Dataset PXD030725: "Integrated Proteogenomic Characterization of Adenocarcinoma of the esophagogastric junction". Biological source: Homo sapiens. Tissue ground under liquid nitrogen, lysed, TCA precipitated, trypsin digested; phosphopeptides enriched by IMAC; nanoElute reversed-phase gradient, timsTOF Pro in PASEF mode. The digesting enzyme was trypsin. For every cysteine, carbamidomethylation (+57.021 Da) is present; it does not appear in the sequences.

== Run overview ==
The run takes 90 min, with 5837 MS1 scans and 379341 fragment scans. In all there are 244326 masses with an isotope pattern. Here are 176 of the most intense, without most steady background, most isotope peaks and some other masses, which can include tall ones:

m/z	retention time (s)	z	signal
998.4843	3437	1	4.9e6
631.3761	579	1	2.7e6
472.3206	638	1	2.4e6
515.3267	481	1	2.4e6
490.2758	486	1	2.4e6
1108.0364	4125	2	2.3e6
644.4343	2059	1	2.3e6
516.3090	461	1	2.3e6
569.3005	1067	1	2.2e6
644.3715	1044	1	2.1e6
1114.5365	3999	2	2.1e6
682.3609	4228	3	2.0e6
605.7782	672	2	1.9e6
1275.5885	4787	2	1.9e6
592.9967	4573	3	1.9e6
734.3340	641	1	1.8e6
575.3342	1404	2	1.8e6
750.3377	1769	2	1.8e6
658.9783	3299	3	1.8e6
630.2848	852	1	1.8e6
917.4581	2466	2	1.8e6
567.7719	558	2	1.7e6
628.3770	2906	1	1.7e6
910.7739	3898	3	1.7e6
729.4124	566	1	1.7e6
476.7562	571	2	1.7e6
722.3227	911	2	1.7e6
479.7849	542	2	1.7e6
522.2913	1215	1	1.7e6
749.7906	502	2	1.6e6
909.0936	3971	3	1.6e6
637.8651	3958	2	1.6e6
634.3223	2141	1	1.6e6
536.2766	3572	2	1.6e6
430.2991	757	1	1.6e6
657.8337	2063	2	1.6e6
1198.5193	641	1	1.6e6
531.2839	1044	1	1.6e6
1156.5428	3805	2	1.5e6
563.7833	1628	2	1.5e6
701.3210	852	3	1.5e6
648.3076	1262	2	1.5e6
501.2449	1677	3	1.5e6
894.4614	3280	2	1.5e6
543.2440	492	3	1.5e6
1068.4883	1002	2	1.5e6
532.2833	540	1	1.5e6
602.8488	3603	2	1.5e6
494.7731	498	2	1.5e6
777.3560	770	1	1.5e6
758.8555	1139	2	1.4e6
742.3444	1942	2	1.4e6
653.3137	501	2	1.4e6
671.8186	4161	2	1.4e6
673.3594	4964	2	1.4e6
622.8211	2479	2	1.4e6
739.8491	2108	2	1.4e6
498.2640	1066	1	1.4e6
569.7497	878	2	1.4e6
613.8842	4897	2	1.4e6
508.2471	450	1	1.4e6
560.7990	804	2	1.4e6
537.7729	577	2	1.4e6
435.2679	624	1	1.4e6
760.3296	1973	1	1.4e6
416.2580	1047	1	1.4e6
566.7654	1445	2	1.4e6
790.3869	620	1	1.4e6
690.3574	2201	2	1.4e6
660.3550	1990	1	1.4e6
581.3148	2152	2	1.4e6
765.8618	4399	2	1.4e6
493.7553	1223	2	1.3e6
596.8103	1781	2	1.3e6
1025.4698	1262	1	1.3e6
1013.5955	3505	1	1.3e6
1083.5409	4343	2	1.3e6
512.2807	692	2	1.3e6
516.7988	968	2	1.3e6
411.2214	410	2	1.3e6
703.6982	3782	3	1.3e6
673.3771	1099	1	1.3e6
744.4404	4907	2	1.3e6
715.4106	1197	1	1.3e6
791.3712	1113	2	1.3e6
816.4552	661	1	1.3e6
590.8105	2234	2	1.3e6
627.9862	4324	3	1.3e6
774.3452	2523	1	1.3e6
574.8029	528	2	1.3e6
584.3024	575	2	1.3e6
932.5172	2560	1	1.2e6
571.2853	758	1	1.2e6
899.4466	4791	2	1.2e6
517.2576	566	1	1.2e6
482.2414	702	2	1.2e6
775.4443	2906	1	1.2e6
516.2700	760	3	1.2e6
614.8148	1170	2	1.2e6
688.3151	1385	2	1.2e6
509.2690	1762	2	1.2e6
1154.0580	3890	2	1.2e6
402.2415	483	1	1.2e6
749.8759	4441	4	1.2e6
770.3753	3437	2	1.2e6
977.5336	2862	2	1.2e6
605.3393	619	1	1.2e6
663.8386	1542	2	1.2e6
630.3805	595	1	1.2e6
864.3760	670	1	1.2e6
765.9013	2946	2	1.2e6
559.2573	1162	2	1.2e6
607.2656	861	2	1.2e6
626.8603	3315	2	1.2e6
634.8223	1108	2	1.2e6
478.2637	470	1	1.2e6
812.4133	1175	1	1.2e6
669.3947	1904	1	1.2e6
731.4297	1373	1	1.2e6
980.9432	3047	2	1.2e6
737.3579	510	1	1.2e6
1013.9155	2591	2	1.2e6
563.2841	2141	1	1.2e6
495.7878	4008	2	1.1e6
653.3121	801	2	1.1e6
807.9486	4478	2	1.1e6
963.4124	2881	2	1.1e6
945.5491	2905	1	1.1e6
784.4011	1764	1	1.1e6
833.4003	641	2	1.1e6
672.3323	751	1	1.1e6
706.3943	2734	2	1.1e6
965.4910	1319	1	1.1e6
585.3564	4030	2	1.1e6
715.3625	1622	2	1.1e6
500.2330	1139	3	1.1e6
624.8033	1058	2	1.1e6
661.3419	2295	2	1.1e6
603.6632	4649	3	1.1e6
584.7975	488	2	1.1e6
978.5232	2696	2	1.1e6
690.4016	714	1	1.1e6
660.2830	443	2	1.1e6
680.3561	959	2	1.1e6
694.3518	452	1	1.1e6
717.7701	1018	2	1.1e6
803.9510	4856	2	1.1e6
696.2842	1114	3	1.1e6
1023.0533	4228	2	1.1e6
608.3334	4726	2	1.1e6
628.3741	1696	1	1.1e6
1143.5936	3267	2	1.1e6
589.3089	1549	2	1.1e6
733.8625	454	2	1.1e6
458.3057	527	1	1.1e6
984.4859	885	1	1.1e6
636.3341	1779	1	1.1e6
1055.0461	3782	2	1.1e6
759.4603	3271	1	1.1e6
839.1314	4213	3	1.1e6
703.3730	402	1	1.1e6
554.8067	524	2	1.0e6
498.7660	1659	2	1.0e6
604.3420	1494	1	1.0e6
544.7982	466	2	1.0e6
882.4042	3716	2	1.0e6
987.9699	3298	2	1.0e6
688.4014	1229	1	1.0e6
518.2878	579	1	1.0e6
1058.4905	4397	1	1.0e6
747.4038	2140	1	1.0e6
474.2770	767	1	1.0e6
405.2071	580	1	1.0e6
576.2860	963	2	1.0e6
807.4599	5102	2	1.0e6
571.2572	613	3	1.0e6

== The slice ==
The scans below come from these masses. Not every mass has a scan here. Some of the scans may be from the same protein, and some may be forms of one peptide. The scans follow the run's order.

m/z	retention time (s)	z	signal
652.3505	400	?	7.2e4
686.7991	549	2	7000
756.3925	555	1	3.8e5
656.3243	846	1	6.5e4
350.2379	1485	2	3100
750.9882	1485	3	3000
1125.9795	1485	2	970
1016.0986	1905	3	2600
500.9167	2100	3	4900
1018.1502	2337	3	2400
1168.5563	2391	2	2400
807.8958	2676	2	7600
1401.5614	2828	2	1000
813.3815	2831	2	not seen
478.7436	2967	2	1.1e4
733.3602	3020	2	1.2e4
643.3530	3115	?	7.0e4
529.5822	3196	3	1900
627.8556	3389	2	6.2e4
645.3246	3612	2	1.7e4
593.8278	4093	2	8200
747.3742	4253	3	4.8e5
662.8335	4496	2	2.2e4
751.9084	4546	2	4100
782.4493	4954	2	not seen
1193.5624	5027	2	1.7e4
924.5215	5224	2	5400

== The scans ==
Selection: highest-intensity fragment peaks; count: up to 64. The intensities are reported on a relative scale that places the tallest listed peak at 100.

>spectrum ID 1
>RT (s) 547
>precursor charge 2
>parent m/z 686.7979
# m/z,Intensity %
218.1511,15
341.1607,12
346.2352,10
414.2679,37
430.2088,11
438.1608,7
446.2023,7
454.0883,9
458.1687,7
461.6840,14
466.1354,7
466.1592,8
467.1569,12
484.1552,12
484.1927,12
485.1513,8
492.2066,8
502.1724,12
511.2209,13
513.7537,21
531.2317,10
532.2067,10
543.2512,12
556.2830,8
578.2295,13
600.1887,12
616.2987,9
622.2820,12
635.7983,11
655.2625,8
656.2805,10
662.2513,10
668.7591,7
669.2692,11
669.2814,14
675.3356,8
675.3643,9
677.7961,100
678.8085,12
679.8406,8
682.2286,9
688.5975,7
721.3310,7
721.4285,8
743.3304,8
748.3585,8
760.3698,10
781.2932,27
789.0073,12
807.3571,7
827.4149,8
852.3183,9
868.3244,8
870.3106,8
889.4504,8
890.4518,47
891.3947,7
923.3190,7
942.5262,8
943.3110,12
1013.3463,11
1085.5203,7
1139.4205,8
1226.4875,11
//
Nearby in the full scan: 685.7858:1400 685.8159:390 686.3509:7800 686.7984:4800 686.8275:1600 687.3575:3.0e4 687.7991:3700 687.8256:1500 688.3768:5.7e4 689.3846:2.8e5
Possible peptides:
- ECGHDVTCPVAK | 99%
Source protein: Gamma-tubulin complex component 2 (TUBGCP2, Q9BSJ2)
Peak identities: 677.7961: parent-H2O++, 414.2679: y4+, 781.2932: b7-H2O+, 513.7537: y9++, 218.1511: y2+, 578.2295: b10++, 622.2820: y11++, 484.1552: b4+, 1226.4875: b11+, 466.1592: b4-H2O+, 889.4504: y8+

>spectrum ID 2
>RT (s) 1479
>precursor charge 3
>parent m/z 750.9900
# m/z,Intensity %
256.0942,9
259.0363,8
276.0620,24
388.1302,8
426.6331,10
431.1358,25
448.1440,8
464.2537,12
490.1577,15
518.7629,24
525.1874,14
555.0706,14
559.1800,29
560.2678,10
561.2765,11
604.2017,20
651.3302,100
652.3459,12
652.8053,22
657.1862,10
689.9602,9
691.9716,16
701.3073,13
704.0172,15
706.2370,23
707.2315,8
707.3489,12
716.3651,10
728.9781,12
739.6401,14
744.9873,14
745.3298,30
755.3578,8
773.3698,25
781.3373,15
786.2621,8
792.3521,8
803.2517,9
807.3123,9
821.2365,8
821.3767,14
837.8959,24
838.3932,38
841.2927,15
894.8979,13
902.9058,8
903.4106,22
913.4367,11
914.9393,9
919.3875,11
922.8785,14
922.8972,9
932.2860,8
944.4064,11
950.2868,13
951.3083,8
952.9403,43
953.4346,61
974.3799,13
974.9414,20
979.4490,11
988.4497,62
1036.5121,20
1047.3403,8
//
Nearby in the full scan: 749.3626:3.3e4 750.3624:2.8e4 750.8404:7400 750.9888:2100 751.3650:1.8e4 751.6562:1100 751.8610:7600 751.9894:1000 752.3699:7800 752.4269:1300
Possible peptides:
- DCATEEDEPPAPELHQDAAR | 90%
Source protein: TBC1 domain family member 9B (TBC1D9B, Q66K14)
Peak identities: 651.3302: y12++, 988.4497: y18++, 953.4346: y17++ iso1, 952.9403: y17++, 838.3932: y15++ iso1, 745.3298: parent-NH3+++, 559.1800: b5-H2O+, 773.3698: y14++, 276.0620: b2+, 518.7629: y9++, 837.8959: y15++, 706.2370: b6+, 1036.5121: y9+, 744.9873: parent-H2O+++, 950.2868: b8+, 707.3489: y13-NH3++, 979.4490: y18-H2O++, 944.4064: y17-NH3++, 560.2678: y5+, 803.2517: b7-H2O+, 932.2860: b8-H2O+, 448.1440: b4+, 1047.3403: b9+

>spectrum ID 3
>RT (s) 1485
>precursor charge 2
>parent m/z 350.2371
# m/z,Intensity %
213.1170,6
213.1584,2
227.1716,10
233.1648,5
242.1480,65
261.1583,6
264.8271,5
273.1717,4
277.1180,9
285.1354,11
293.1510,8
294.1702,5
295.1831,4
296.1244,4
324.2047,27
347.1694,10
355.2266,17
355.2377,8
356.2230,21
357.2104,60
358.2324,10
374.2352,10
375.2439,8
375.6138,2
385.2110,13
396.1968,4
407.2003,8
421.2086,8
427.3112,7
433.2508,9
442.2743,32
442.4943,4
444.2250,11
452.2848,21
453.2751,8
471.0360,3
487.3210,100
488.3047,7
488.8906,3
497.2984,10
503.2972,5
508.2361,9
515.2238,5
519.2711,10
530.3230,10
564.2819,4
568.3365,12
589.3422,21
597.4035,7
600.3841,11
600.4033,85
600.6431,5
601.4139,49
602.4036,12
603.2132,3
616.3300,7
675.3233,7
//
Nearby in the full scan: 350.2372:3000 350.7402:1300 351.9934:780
Possible peptides: none found

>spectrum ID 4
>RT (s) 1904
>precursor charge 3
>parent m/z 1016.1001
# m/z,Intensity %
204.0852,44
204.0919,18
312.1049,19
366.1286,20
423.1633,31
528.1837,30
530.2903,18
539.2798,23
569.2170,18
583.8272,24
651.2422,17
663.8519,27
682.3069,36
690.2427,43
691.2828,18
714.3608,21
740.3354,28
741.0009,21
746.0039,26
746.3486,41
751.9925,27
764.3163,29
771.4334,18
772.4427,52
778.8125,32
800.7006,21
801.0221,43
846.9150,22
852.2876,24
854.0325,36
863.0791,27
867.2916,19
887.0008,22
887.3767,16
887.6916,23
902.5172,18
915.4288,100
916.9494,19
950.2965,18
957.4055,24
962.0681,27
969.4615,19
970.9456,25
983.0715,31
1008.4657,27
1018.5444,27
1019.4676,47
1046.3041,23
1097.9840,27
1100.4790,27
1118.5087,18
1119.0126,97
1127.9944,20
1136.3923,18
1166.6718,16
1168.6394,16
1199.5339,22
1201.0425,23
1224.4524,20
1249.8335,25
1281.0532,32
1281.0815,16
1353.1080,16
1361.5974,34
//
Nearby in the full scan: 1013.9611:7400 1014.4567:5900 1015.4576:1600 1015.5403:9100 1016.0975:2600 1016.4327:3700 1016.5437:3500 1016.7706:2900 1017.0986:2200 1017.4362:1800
Possible peptides: unknown

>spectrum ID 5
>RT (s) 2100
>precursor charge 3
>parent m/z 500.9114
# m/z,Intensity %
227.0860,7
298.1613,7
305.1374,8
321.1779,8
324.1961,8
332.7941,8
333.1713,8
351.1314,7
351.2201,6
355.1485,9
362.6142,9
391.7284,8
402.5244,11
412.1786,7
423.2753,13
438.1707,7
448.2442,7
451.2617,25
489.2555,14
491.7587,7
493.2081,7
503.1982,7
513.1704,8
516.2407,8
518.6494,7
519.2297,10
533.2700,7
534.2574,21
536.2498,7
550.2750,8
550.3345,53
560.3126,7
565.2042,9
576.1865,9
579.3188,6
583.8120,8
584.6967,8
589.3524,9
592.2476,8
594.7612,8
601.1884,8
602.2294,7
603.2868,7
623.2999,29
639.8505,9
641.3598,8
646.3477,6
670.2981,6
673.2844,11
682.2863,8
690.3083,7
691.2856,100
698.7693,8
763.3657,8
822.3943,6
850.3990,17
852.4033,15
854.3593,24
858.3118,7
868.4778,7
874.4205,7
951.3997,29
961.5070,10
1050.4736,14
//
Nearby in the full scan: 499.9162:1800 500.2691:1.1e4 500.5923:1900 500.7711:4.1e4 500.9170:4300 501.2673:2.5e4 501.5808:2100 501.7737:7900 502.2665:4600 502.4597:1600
Possible peptides:
- SLLHVPYGDGEGEK | 90%
Source protein: Kynurenine formamidase (AFMID, Q63HM1)
Peak identities: 691.2856: y7+, 550.3345: b5+, 951.3997: y9+, 451.2617: b4+, 854.3593: y8+, 1050.4736: y10+, 673.2844: y7-H2O+, 324.1961: b6++, 333.1713: y3+, 491.7587: b9++

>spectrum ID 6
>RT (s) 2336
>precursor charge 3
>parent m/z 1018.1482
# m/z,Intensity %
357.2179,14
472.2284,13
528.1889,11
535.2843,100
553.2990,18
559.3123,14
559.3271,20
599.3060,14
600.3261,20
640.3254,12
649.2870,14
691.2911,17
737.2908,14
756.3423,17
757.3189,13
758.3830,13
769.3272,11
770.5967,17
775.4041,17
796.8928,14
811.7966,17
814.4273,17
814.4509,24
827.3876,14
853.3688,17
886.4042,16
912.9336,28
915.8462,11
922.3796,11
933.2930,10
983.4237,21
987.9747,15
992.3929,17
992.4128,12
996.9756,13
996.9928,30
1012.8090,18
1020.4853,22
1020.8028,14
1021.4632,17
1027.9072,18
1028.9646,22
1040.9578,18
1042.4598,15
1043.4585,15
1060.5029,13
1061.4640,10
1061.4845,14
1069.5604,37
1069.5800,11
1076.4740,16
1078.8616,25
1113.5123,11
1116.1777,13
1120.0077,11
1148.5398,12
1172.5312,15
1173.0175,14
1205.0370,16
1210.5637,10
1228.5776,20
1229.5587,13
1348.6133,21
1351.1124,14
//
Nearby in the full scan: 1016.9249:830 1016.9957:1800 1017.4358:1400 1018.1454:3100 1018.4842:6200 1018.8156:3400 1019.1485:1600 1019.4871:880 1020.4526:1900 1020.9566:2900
Possible peptides:
- ASVVDPSTESSPAPQEGSEQPASPASPLSSR | 90%
Source protein: TBC1 domain family member 9B (TBC1D9B, Q66K14)
Peak identities: 535.2843: y11++, 1069.5604: y11+, 996.9928: y20++, 912.9336: y18++, 814.4509: y8+, 1348.6133: y27++, 559.3271: y5+, 1228.5776: b13+, 553.2990: internal-PASPLS, 886.4042: b9+, 987.9747: y20-H2O++, 1043.4585: b11-H2O+ iso1, 1042.4598: b11-H2O+, 599.3060: y12++, 357.2179: b4+, 1148.5398: y23++, 1210.5637: b13-H2O+

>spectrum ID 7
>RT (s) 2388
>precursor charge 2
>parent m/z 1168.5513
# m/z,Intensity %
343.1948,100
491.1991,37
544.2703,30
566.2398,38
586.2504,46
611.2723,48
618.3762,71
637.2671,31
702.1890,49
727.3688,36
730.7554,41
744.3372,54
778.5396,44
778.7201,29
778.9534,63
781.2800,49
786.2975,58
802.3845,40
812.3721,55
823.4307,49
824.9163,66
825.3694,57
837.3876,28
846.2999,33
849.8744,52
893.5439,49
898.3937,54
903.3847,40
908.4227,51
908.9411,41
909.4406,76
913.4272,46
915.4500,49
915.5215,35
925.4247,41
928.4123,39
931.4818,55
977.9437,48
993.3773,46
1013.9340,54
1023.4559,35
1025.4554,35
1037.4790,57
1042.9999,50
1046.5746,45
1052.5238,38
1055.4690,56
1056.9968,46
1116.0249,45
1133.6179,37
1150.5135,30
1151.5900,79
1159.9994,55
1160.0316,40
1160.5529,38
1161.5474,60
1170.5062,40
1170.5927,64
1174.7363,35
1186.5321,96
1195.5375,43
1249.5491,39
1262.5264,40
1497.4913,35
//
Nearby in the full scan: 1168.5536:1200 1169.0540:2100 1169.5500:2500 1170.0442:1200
Possible peptides:
- ILHQTQDSQVYWTVACGSSR | 90%
Source protein: TBC1 domain family member 9B (TBC1D9B, Q66K14)
Peak identities: 1186.5321: y10+, 1055.4690: y18++, 977.9437: y17-H2O++, 1160.0316: parent-NH3++, 566.2398: y5+, 1023.4559: y9+, 637.2671: y6+, 837.3876: y8+

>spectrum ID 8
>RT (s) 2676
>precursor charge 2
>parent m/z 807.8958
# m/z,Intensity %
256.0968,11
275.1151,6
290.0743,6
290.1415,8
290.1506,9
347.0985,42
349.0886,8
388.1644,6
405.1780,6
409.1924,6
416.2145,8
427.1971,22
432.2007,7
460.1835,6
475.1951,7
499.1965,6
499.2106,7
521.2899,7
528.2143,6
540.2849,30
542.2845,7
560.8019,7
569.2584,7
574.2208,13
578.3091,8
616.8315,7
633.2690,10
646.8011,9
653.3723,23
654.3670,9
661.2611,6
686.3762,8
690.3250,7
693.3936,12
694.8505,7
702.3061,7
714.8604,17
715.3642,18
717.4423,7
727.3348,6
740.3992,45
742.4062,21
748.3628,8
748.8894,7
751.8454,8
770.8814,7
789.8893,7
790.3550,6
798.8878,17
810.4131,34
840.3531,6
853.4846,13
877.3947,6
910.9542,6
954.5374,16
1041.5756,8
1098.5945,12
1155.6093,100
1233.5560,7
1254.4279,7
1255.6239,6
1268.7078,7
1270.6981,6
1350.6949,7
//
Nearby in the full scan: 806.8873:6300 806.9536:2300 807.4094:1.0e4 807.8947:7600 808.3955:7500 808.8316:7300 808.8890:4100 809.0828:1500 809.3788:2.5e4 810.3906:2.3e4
Possible peptides:
- GECLGGSTLSLLHDR | 99%
Source protein: Gamma-tubulin complex component 2 (TUBGCP2, Q9BSJ2)
Peak identities: 1155.6093: y11+, 740.3992: y6+, 347.0985: b3+, 540.2849: y4+, 653.3723: y5+, 427.1971: y3+, 715.3642: y13++ iso1, 714.8604: y13++, 798.8878: parent-H2O++, 954.5374: y8+, 853.4846: y7+, 574.2208: b6+, 1098.5945: y10+, 290.1415: y2+, 1041.5756: y9+, 578.3091: y11++, 770.8814: y14-NH3++, 521.2899: y9++, 1268.7078: y12+, 460.1835: b4+, 661.2611: b7+, 409.1924: y3-H2O+, 388.1644: internal-CLGG, 499.1965: b5-H2O+

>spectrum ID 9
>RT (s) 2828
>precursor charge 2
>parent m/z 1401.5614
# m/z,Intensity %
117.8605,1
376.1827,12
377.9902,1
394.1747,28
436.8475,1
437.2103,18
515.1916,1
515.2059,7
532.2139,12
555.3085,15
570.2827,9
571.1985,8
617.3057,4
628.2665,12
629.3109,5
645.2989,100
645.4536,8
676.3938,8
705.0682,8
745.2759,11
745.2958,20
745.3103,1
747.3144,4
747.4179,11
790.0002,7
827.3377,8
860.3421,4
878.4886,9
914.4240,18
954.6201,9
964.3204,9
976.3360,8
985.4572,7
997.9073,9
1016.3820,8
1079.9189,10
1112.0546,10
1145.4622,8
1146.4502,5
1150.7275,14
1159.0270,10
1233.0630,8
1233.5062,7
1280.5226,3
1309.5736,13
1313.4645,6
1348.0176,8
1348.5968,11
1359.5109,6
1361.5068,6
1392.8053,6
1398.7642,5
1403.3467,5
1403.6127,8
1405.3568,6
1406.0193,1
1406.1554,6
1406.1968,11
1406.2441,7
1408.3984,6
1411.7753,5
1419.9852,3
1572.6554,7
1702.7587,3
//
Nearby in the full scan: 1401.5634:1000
Possible peptides:
- SCVNAIPDQCSPLPCNEDGYMSCK | 90%
Source protein: Vitamin K-dependent protein S (PROS1, P07225)
Peak identities: 645.2989: b6+, 394.1747: y3+, 745.2958: y6+, 532.2139: b5+, 628.2665: b6-NH3+, 1145.4622: b10+, 617.3057: a6+, 515.1916: b5-NH3+

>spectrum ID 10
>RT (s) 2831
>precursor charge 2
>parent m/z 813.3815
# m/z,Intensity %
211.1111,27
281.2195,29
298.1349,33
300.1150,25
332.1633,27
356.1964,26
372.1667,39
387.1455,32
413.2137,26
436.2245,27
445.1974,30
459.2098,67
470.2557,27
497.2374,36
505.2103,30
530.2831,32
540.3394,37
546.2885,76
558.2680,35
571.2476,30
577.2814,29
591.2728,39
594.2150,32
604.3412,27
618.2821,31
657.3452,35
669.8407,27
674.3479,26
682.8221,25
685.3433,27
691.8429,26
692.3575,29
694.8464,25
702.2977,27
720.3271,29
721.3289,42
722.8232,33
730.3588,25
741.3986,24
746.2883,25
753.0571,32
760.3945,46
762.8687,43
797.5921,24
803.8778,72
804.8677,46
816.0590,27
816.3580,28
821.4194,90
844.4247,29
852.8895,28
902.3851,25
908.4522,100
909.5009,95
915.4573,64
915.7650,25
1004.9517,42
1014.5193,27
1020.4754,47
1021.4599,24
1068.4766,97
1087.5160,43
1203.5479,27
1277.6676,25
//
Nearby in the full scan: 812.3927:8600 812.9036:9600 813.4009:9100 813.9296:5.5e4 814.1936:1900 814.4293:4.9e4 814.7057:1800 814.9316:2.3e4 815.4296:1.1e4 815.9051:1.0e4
Possible peptides:
- VSEELCSFQEEIR | 99%
Source protein: Uncharacterized protein KIAA0408 (KIAA0408, Q6ZU52)
Peak identities: 908.4522: y7+, 1068.4766: y8+, 821.4194: y6+, 546.2885: y4+, 459.2098: internal-SEEL, 804.8677: parent-NH3++, 558.2680: b5+, 298.1349: b3-H2O+, 530.2831: a5+, 445.1974: b4+, 720.3271: y11++, 674.3479: y5+

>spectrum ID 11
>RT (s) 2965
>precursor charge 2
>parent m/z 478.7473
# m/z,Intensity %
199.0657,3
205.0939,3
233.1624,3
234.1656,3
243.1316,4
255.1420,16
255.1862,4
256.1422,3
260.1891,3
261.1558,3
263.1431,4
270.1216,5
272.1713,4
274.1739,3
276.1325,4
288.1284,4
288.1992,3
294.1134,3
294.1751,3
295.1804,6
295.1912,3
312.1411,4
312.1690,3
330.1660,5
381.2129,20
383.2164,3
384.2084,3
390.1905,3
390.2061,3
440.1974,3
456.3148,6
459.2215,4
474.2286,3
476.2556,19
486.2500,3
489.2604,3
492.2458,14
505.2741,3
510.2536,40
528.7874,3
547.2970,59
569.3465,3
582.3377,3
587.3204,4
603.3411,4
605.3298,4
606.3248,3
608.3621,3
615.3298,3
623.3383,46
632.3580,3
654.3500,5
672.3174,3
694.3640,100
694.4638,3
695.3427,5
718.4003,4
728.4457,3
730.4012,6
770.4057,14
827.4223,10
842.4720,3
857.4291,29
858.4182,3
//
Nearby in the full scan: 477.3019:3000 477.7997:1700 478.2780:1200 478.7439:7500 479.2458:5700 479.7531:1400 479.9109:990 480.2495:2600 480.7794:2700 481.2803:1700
Possible peptides:
- VYFAGFPR | 85%
Source protein: Vitamin K-dependent protein S (PROS1, P07225)
Peak identities: 694.3640: y6+, 547.2970: y5+, 857.4291: y7+, 476.2556: y4+, 255.1420: y2-NH3+, 272.1713: y2+, 276.1325: internal-FAG

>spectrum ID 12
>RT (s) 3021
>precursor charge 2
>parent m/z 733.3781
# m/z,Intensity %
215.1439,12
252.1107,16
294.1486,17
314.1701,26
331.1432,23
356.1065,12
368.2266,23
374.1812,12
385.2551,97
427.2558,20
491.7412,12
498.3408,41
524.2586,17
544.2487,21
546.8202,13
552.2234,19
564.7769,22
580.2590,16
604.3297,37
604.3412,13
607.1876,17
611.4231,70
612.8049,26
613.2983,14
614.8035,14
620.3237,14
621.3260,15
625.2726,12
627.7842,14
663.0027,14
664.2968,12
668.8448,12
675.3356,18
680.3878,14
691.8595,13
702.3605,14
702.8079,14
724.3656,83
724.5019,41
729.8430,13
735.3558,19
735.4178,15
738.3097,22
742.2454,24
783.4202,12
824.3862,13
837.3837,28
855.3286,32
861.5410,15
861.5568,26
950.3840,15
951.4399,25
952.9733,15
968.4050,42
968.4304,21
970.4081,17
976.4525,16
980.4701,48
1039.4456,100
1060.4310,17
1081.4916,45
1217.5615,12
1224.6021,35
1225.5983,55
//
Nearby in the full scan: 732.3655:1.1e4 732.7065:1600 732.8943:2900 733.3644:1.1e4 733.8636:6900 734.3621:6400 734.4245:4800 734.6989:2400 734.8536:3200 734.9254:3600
Possible peptides:
- EEDACHLIIPLR | 99%
Source protein: TBC1 domain family member 9B (TBC1D9B, Q66K14)
Peak identities: 385.2551: y3+, 724.3656: parent-H2O++, 611.4231: y5+, 1081.4916: b9+, 968.4050: b8+, 498.3408: y4+, 724.5019: y6+, 604.3297: y10++, 855.3286: b7+, 861.5568: y7+, 742.2454: b6+, 368.2266: y3-NH3+, 546.8202: y9++, 668.8448: y11++, 356.1065: b3-H2O+

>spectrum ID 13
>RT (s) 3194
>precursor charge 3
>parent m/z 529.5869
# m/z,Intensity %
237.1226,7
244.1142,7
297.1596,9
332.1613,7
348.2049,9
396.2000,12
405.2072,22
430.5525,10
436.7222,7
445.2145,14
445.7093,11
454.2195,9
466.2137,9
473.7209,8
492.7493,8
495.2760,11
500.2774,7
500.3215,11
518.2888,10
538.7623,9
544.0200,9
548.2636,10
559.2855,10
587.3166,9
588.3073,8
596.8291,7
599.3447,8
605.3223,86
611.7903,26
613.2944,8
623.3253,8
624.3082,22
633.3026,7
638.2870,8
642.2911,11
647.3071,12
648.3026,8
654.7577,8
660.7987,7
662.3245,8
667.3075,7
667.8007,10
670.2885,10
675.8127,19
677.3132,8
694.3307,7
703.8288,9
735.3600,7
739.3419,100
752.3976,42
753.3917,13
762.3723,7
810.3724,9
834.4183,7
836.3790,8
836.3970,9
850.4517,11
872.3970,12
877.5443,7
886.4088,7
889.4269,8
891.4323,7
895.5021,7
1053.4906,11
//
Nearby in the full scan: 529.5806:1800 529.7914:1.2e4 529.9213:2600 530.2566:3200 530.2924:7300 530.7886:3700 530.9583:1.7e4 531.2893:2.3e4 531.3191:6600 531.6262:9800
Possible peptides:
- QHSLHSAQWFAGAF | 70%
Source protein: Gamma-tubulin complex component 2 (TUBGCP2, Q9BSJ2), if the peptide is right
Peak identities: 611.7903: b10++, 675.8127: b12++, 445.2145: b8++, 647.3071: b11++, 872.3970: b8-NH3+, 889.4269: b8+, 237.1226: y2+, 667.3075: b12-NH3++

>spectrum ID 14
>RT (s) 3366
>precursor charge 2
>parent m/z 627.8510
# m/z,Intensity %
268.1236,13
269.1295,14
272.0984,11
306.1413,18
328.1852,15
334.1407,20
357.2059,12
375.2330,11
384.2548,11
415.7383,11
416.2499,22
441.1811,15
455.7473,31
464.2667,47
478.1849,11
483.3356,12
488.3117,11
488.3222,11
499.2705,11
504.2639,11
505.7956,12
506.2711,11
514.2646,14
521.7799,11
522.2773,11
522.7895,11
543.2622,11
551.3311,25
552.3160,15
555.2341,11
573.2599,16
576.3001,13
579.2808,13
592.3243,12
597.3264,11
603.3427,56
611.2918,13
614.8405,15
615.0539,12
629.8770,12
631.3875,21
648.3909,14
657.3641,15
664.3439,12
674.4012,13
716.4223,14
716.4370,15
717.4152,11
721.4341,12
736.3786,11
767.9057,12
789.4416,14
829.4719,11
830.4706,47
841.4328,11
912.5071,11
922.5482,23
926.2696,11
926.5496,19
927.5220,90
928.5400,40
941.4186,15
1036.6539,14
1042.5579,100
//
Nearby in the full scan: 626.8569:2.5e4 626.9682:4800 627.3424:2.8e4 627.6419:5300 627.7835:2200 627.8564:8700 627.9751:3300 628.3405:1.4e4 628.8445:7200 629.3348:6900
Possible peptides:
- LVDPNLDLSIR | 99%
Source protein: Gamma-tubulin complex component 2 (TUBGCP2, Q9BSJ2)
Peak identities: 1042.5579: y9+, 927.5220: y8+, 603.3427: y5+, 464.2667: y8++, 830.4706: y7+, 455.7473: y8-NH3++, 716.4370: y6+, 328.1852: b3+, 415.7383: y7++, 375.2330: y3+, 522.2773: y9++ iso1, 488.3222: y4+, 521.7799: y9++

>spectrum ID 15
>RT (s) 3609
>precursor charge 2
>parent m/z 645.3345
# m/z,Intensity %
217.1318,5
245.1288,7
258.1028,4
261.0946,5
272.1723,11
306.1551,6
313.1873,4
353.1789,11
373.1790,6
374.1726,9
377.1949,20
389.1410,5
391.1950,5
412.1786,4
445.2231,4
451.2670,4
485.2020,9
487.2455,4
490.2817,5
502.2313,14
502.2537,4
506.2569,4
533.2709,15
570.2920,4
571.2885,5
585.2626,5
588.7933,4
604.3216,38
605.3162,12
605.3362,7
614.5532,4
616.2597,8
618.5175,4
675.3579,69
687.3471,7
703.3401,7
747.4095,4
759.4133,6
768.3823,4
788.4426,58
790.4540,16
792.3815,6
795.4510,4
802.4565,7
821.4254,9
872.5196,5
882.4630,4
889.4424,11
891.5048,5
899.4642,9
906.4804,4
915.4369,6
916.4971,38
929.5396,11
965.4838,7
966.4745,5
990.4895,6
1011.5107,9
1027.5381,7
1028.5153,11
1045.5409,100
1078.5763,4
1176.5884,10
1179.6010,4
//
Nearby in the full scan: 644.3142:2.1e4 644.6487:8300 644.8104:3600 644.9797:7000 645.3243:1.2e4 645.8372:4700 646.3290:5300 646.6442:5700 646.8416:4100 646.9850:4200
Possible peptides:
- LMEQLANLAMR | 90%
- LMEQLANIAMR | 5%
The sequence fits with Ile and with Leu.
Source protein: TBC1 domain family member 9B (TBC1D9B, Q66K14) (or a close relative)
Peak identities (first sequence): 1045.5409: y9+, 675.3579: y6+, 788.4426: y7+, 916.4971: y8+, 604.3216: y5+, 377.1949: y3+, 502.2313: b4+, 1028.5153: y9-NH3+, 1176.5884: y10+, 485.2020: b4-NH3+, 374.1726: b3+, 899.4642: y8-NH3+, 1027.5381: y9-H2O+, 245.1288: b2+, 306.1551: y2+, 490.2817: y4+, 313.1873: internal-QLA, 588.7933: y10++

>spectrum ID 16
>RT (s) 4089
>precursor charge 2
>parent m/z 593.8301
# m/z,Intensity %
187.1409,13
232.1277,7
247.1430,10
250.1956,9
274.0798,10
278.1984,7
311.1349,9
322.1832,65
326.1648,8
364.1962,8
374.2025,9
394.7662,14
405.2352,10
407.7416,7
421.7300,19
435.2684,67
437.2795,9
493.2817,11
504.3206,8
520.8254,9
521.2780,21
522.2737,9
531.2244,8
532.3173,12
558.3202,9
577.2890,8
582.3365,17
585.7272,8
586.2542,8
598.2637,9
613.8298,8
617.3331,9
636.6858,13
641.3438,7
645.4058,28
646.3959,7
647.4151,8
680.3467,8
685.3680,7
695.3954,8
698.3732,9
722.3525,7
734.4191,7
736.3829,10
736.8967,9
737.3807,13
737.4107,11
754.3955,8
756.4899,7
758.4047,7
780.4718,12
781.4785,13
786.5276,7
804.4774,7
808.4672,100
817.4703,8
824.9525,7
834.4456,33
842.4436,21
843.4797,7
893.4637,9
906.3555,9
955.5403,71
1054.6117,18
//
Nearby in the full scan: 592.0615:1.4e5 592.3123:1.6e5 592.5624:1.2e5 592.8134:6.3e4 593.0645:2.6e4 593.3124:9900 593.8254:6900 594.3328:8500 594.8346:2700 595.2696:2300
Possible peptides:
- IAHIPLYFVN | 99%
Source protein: Aladin (AAAS, Q9NRG9)
Peak identities: 808.4672: b7+, 955.5403: b8+, 435.2684: b4+, 322.1832: b3+, 645.4058: b6+, 1054.6117: b9+, 532.3173: b5+, 780.4718: a7+, 374.2025: internal-PLY, 232.1277: y2+

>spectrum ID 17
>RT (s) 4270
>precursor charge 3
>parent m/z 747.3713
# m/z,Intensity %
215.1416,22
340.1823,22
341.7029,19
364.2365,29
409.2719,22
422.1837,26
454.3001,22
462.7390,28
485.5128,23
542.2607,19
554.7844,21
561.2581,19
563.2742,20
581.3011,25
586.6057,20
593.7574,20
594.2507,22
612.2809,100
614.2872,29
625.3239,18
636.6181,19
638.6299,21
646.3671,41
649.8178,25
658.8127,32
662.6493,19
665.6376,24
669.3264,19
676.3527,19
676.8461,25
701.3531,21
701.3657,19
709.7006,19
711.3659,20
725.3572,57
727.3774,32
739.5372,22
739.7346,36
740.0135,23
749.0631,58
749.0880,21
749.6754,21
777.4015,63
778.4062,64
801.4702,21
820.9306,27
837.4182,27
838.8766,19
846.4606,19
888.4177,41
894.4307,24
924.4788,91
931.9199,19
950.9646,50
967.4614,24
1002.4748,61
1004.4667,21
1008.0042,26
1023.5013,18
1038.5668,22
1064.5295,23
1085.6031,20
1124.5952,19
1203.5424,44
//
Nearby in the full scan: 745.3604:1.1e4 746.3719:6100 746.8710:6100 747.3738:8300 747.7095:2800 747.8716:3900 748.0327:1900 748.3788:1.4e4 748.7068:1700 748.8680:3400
Possible peptides:
- LHIPGQMFISNNYICFASK | 99%
Source protein: TBC1 domain family member 9B (TBC1D9B, Q66K14)
Peak identities: 612.2809: y5+, 924.4788: b8+, 777.4015: b7+, 1002.4748: y8+, 725.3572: y6+, 1203.5424: y10+, 646.3671: b6+, 888.4177: y7+, 658.8127: y11++, 364.2365: b3+, 462.7390: b8++, 676.8461: b12++, 649.8178: y11-H2O++, 593.7574: y10-NH3++, 1124.5952: b10+

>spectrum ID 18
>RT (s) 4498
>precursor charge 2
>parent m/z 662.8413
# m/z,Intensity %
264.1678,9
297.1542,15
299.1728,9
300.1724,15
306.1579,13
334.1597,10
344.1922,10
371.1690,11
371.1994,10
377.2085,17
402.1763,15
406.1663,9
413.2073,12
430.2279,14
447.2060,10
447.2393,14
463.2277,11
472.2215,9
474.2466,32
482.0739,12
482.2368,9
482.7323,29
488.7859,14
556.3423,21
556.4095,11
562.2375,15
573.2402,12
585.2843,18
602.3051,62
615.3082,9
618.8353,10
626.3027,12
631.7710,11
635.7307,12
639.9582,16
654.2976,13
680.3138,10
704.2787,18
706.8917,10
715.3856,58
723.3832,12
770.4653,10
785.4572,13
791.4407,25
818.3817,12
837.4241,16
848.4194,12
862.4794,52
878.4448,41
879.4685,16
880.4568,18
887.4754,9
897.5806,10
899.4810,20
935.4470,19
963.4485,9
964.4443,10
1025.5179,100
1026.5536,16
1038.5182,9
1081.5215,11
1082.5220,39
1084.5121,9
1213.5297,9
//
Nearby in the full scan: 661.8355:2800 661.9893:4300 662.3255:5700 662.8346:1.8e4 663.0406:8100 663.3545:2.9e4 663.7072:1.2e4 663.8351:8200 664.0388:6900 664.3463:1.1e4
Possible peptides:
- LWFYIQPAMR | 99%
Source protein: Gamma-tubulin complex component 2 (TUBGCP2, Q9BSJ2)
Peak identities: 1025.5179: y8+, 602.3051: y5+, 715.3856: y6+, 878.4448: y7+, 474.2466: y4+, 585.2843: y5-NH3+, 297.1542: internal-QPA, 300.1724: b2+, 447.2393: b3+, 306.1579: y2+, 723.3832: b5+

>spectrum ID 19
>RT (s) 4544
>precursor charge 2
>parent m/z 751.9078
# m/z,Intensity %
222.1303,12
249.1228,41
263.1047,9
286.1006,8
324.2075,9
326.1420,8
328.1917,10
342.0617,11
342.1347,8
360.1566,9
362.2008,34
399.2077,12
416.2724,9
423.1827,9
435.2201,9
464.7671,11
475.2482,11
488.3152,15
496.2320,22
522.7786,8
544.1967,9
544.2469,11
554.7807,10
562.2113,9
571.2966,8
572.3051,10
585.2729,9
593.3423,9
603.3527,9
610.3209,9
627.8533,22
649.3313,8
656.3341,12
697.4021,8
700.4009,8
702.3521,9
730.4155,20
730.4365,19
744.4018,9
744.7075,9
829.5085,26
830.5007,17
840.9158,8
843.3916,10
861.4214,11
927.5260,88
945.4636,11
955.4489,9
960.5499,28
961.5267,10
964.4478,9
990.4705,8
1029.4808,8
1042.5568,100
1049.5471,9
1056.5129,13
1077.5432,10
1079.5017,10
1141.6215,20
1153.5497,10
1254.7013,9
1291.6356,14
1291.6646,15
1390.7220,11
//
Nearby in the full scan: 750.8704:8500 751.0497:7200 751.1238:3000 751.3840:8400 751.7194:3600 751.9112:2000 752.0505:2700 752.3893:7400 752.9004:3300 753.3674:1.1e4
Against scan 14, this peptide measures about 248.11 Da heavier. Recurring here: scan 14's y4+, y5+, y8+ and y9+.
Possible peptides:
- TFLVDPNLDLSIR | 99%
Source protein: Gamma-tubulin complex component 2 (TUBGCP2, Q9BSJ2)
Peak identities: 1042.5568: y9+, 927.5260: y8+, 249.1228: b2+, 362.2008: b3+, 627.8533: y11++, 1141.6215: y10+, 488.3152: y4+, 603.3527: y5+, 1254.7013: y11+

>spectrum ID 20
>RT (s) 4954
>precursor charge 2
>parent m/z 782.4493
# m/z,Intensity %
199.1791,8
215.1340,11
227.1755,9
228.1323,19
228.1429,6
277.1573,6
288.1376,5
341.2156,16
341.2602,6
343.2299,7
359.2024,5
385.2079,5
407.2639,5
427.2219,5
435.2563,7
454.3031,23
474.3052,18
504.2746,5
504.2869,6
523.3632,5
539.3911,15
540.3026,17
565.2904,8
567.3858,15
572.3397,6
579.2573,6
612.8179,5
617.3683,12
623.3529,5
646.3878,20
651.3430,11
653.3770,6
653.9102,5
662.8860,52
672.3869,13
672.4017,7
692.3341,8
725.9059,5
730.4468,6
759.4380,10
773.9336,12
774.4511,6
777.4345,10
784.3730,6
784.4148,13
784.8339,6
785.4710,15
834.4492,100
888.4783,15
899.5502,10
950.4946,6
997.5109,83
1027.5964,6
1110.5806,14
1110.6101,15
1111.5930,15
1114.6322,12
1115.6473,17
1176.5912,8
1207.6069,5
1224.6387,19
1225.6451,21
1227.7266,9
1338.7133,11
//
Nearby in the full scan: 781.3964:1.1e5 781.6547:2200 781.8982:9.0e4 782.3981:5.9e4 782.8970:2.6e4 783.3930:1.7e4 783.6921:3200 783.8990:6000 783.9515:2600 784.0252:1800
Possible peptides:
- ILINLYGMTAVLSR | 99%
Source protein: Complex I assembly factor ACAD9, mitochondrial (ACAD9, Q9H845)
Peak identities: 834.4492: y8+, 997.5109: y9+, 454.3031: b4+, 1225.6451: y11+ iso1, 646.3878: y6+, 1224.6387: y11+, 228.1323: internal-IN, 474.3052: y4+, 341.2156: internal-LIN, 539.3911: a5+, 567.3858: b5+, 773.9336: parent-NH3++, 777.4345: y7+, 227.1755: b2+, 199.1791: a2+, 730.4468: b6+, 1207.6069: y11-NH3+, 612.8179: y11++, 725.9059: y13++

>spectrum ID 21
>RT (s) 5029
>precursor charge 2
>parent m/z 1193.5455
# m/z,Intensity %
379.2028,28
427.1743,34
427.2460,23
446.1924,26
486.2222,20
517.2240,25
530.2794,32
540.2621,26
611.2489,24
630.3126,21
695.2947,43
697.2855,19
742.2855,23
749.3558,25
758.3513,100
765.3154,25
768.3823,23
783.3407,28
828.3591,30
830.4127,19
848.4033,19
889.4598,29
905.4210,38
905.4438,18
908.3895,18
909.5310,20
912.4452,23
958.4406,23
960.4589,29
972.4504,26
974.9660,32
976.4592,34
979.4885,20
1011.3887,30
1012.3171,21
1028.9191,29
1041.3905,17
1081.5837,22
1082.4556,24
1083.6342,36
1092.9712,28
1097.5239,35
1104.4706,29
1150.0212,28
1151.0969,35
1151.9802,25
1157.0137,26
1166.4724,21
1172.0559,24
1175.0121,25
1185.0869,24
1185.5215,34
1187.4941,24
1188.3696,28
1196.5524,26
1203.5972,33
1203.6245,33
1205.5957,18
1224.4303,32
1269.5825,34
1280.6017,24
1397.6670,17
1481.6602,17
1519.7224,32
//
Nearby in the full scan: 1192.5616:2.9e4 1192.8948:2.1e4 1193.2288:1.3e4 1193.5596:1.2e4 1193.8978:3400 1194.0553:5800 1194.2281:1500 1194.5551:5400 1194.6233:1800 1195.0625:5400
Possible peptides:
- SEDLIAEFAQVTNWSSCCLR | 90%
Source protein: Aladin (AAAS, Q9NRG9)
Peak identities: 758.3513: b7+, 695.2947: y5+, 905.4210: b8+, 976.4592: b9+, 427.1743: b4-H2O+, 1203.5972: b11+, 1150.0212: y19++, 540.2621: b5-H2O+, 1082.4556: y8+, 958.4406: b9-H2O+, 1166.4724: y9-NH3+, 1481.6602: y12+

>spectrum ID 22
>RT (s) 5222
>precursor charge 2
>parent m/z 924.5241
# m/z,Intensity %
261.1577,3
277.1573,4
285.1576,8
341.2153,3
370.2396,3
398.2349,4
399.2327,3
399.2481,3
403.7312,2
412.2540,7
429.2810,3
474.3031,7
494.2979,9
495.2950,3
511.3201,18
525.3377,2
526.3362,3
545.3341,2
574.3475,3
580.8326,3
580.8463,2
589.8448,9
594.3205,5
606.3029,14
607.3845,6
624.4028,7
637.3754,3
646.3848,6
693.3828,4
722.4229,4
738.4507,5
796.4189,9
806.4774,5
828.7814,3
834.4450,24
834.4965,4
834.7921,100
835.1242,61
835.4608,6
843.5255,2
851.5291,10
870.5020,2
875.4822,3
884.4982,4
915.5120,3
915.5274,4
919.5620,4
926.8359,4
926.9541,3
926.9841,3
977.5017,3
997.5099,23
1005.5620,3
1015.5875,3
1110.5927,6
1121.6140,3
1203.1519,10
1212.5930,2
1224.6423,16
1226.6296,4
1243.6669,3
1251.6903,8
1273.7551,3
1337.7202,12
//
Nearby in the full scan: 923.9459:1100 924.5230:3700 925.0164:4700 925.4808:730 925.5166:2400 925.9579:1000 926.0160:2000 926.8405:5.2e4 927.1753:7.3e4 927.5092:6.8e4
Compared with scan 20, the neutral mass is about 284.15 Da heavier. Recurring here: scan 20's y4+, y6+, y8+, y9+ and y11+. Moved by the same mass: that scan's b2+ to 511.3201 (b5+ here), b4+ to 738.4507 (b7+ here), b5+ to 851.5291 (b8+ here).
Possible peptides:
- VANILINLYGMTAVLSR | 99%
Source protein: Complex I assembly factor ACAD9, mitochondrial (ACAD9, Q9H845)
Peak identities: 834.4450: y8+, 997.5099: y9+, 511.3201: b5+, 1224.6423: y11+, 1337.7202: y12+, 851.5291: b8+, 494.2979: b5-NH3+, 285.1576: b3+, 624.4028: b6+, 474.3031: y4+, 412.2540: internal-ANIL, 1110.5927: y10+, 607.3845: b6-NH3+, 646.3848: y6+, 738.4507: b7+, 834.4965: b8-NH3+, 398.2349: b4+, 341.2153: internal-NIL, 915.5120: parent-H2O++, 545.3341: y5+

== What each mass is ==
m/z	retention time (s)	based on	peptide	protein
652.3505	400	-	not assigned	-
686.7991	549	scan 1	ECGHDVTCPVAK	TUBGCP2
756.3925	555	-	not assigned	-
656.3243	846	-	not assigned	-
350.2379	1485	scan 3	not assigned	-
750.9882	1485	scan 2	DCATEEDEPPAPELHQDAAR	TBC1D9B
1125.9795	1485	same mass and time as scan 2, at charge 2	DCATEEDEPPAPELHQDAAR	TBC1D9B
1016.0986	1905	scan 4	not assigned	-
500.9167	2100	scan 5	SLLHVPYGDGEGEK	AFMID
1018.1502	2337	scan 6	ASVVDPSTESSPAPQEGSEQPASPASPLSSR	TBC1D9B
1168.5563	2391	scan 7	ILHQTQDSQVYWTVACGSSR	TBC1D9B
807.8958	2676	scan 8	GECLGGSTLSLLHDR	TUBGCP2
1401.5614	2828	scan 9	SCVNAIPDQCSPLPCNEDGYMSCK	PROS1
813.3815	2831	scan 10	VSEELCSFQEEIR	KIAA0408
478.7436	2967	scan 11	VYFAGFPR	PROS1
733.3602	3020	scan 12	EEDACHLIIPLR	TBC1D9B
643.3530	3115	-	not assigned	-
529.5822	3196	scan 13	QHSLHSAQWFAGAF (uncertain)	TUBGCP2, if the peptide is right
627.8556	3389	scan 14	LVDPNLDLSIR	TUBGCP2
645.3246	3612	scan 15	LMEQLANLAMR	TBC1D9B (or a close relative)
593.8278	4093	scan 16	IAHIPLYFVN	AAAS
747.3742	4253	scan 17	LHIPGQMFISNNYICFASK	TBC1D9B
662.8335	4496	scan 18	LWFYIQPAMR	TUBGCP2
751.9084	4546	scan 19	TFLVDPNLDLSIR	TUBGCP2
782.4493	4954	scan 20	ILINLYGMTAVLSR	ACAD9
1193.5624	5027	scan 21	SEDLIAEFAQVTNWSSCCLR	AAAS
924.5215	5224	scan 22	VANILINLYGMTAVLSR	ACAD9

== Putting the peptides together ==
- Scans 1, 8, 14, 18 and 19: 5 peptides of Gamma-tubulin complex component 2 (TUBGCP2, Q9BSJ2). These scans cover residues 245-257, 324-333, 348-362 and 462-473 of its 902 residues. Scan 13 may belong here too.
- Scans 2, 6, 7, 12, 15 and 17: 6 peptides of TBC1 domain family member 9B (TBC1D9B, Q66K14). These scans cover residues 61-80, 240-250, 317-347, 410-440 and 1078-1097 of its 1250 residues. 1 of the peptides could also come from a close relative.
- Scans 9 and 11: 2 peptides of Vitamin K-dependent protein S (PROS1, P07225). These scans cover residues 112-135 and 425-432 of its 676 residues.
- Scans 16 and 21: 2 peptides of Aladin (AAAS, Q9NRG9). These scans cover residues 136-155 and 479-488 of its 546 residues.
- Scans 20 and 22: 2 peptides of Complex I assembly factor ACAD9, mitochondrial (ACAD9, Q9H845). These scans cover residues 533-549 of its 621 residues.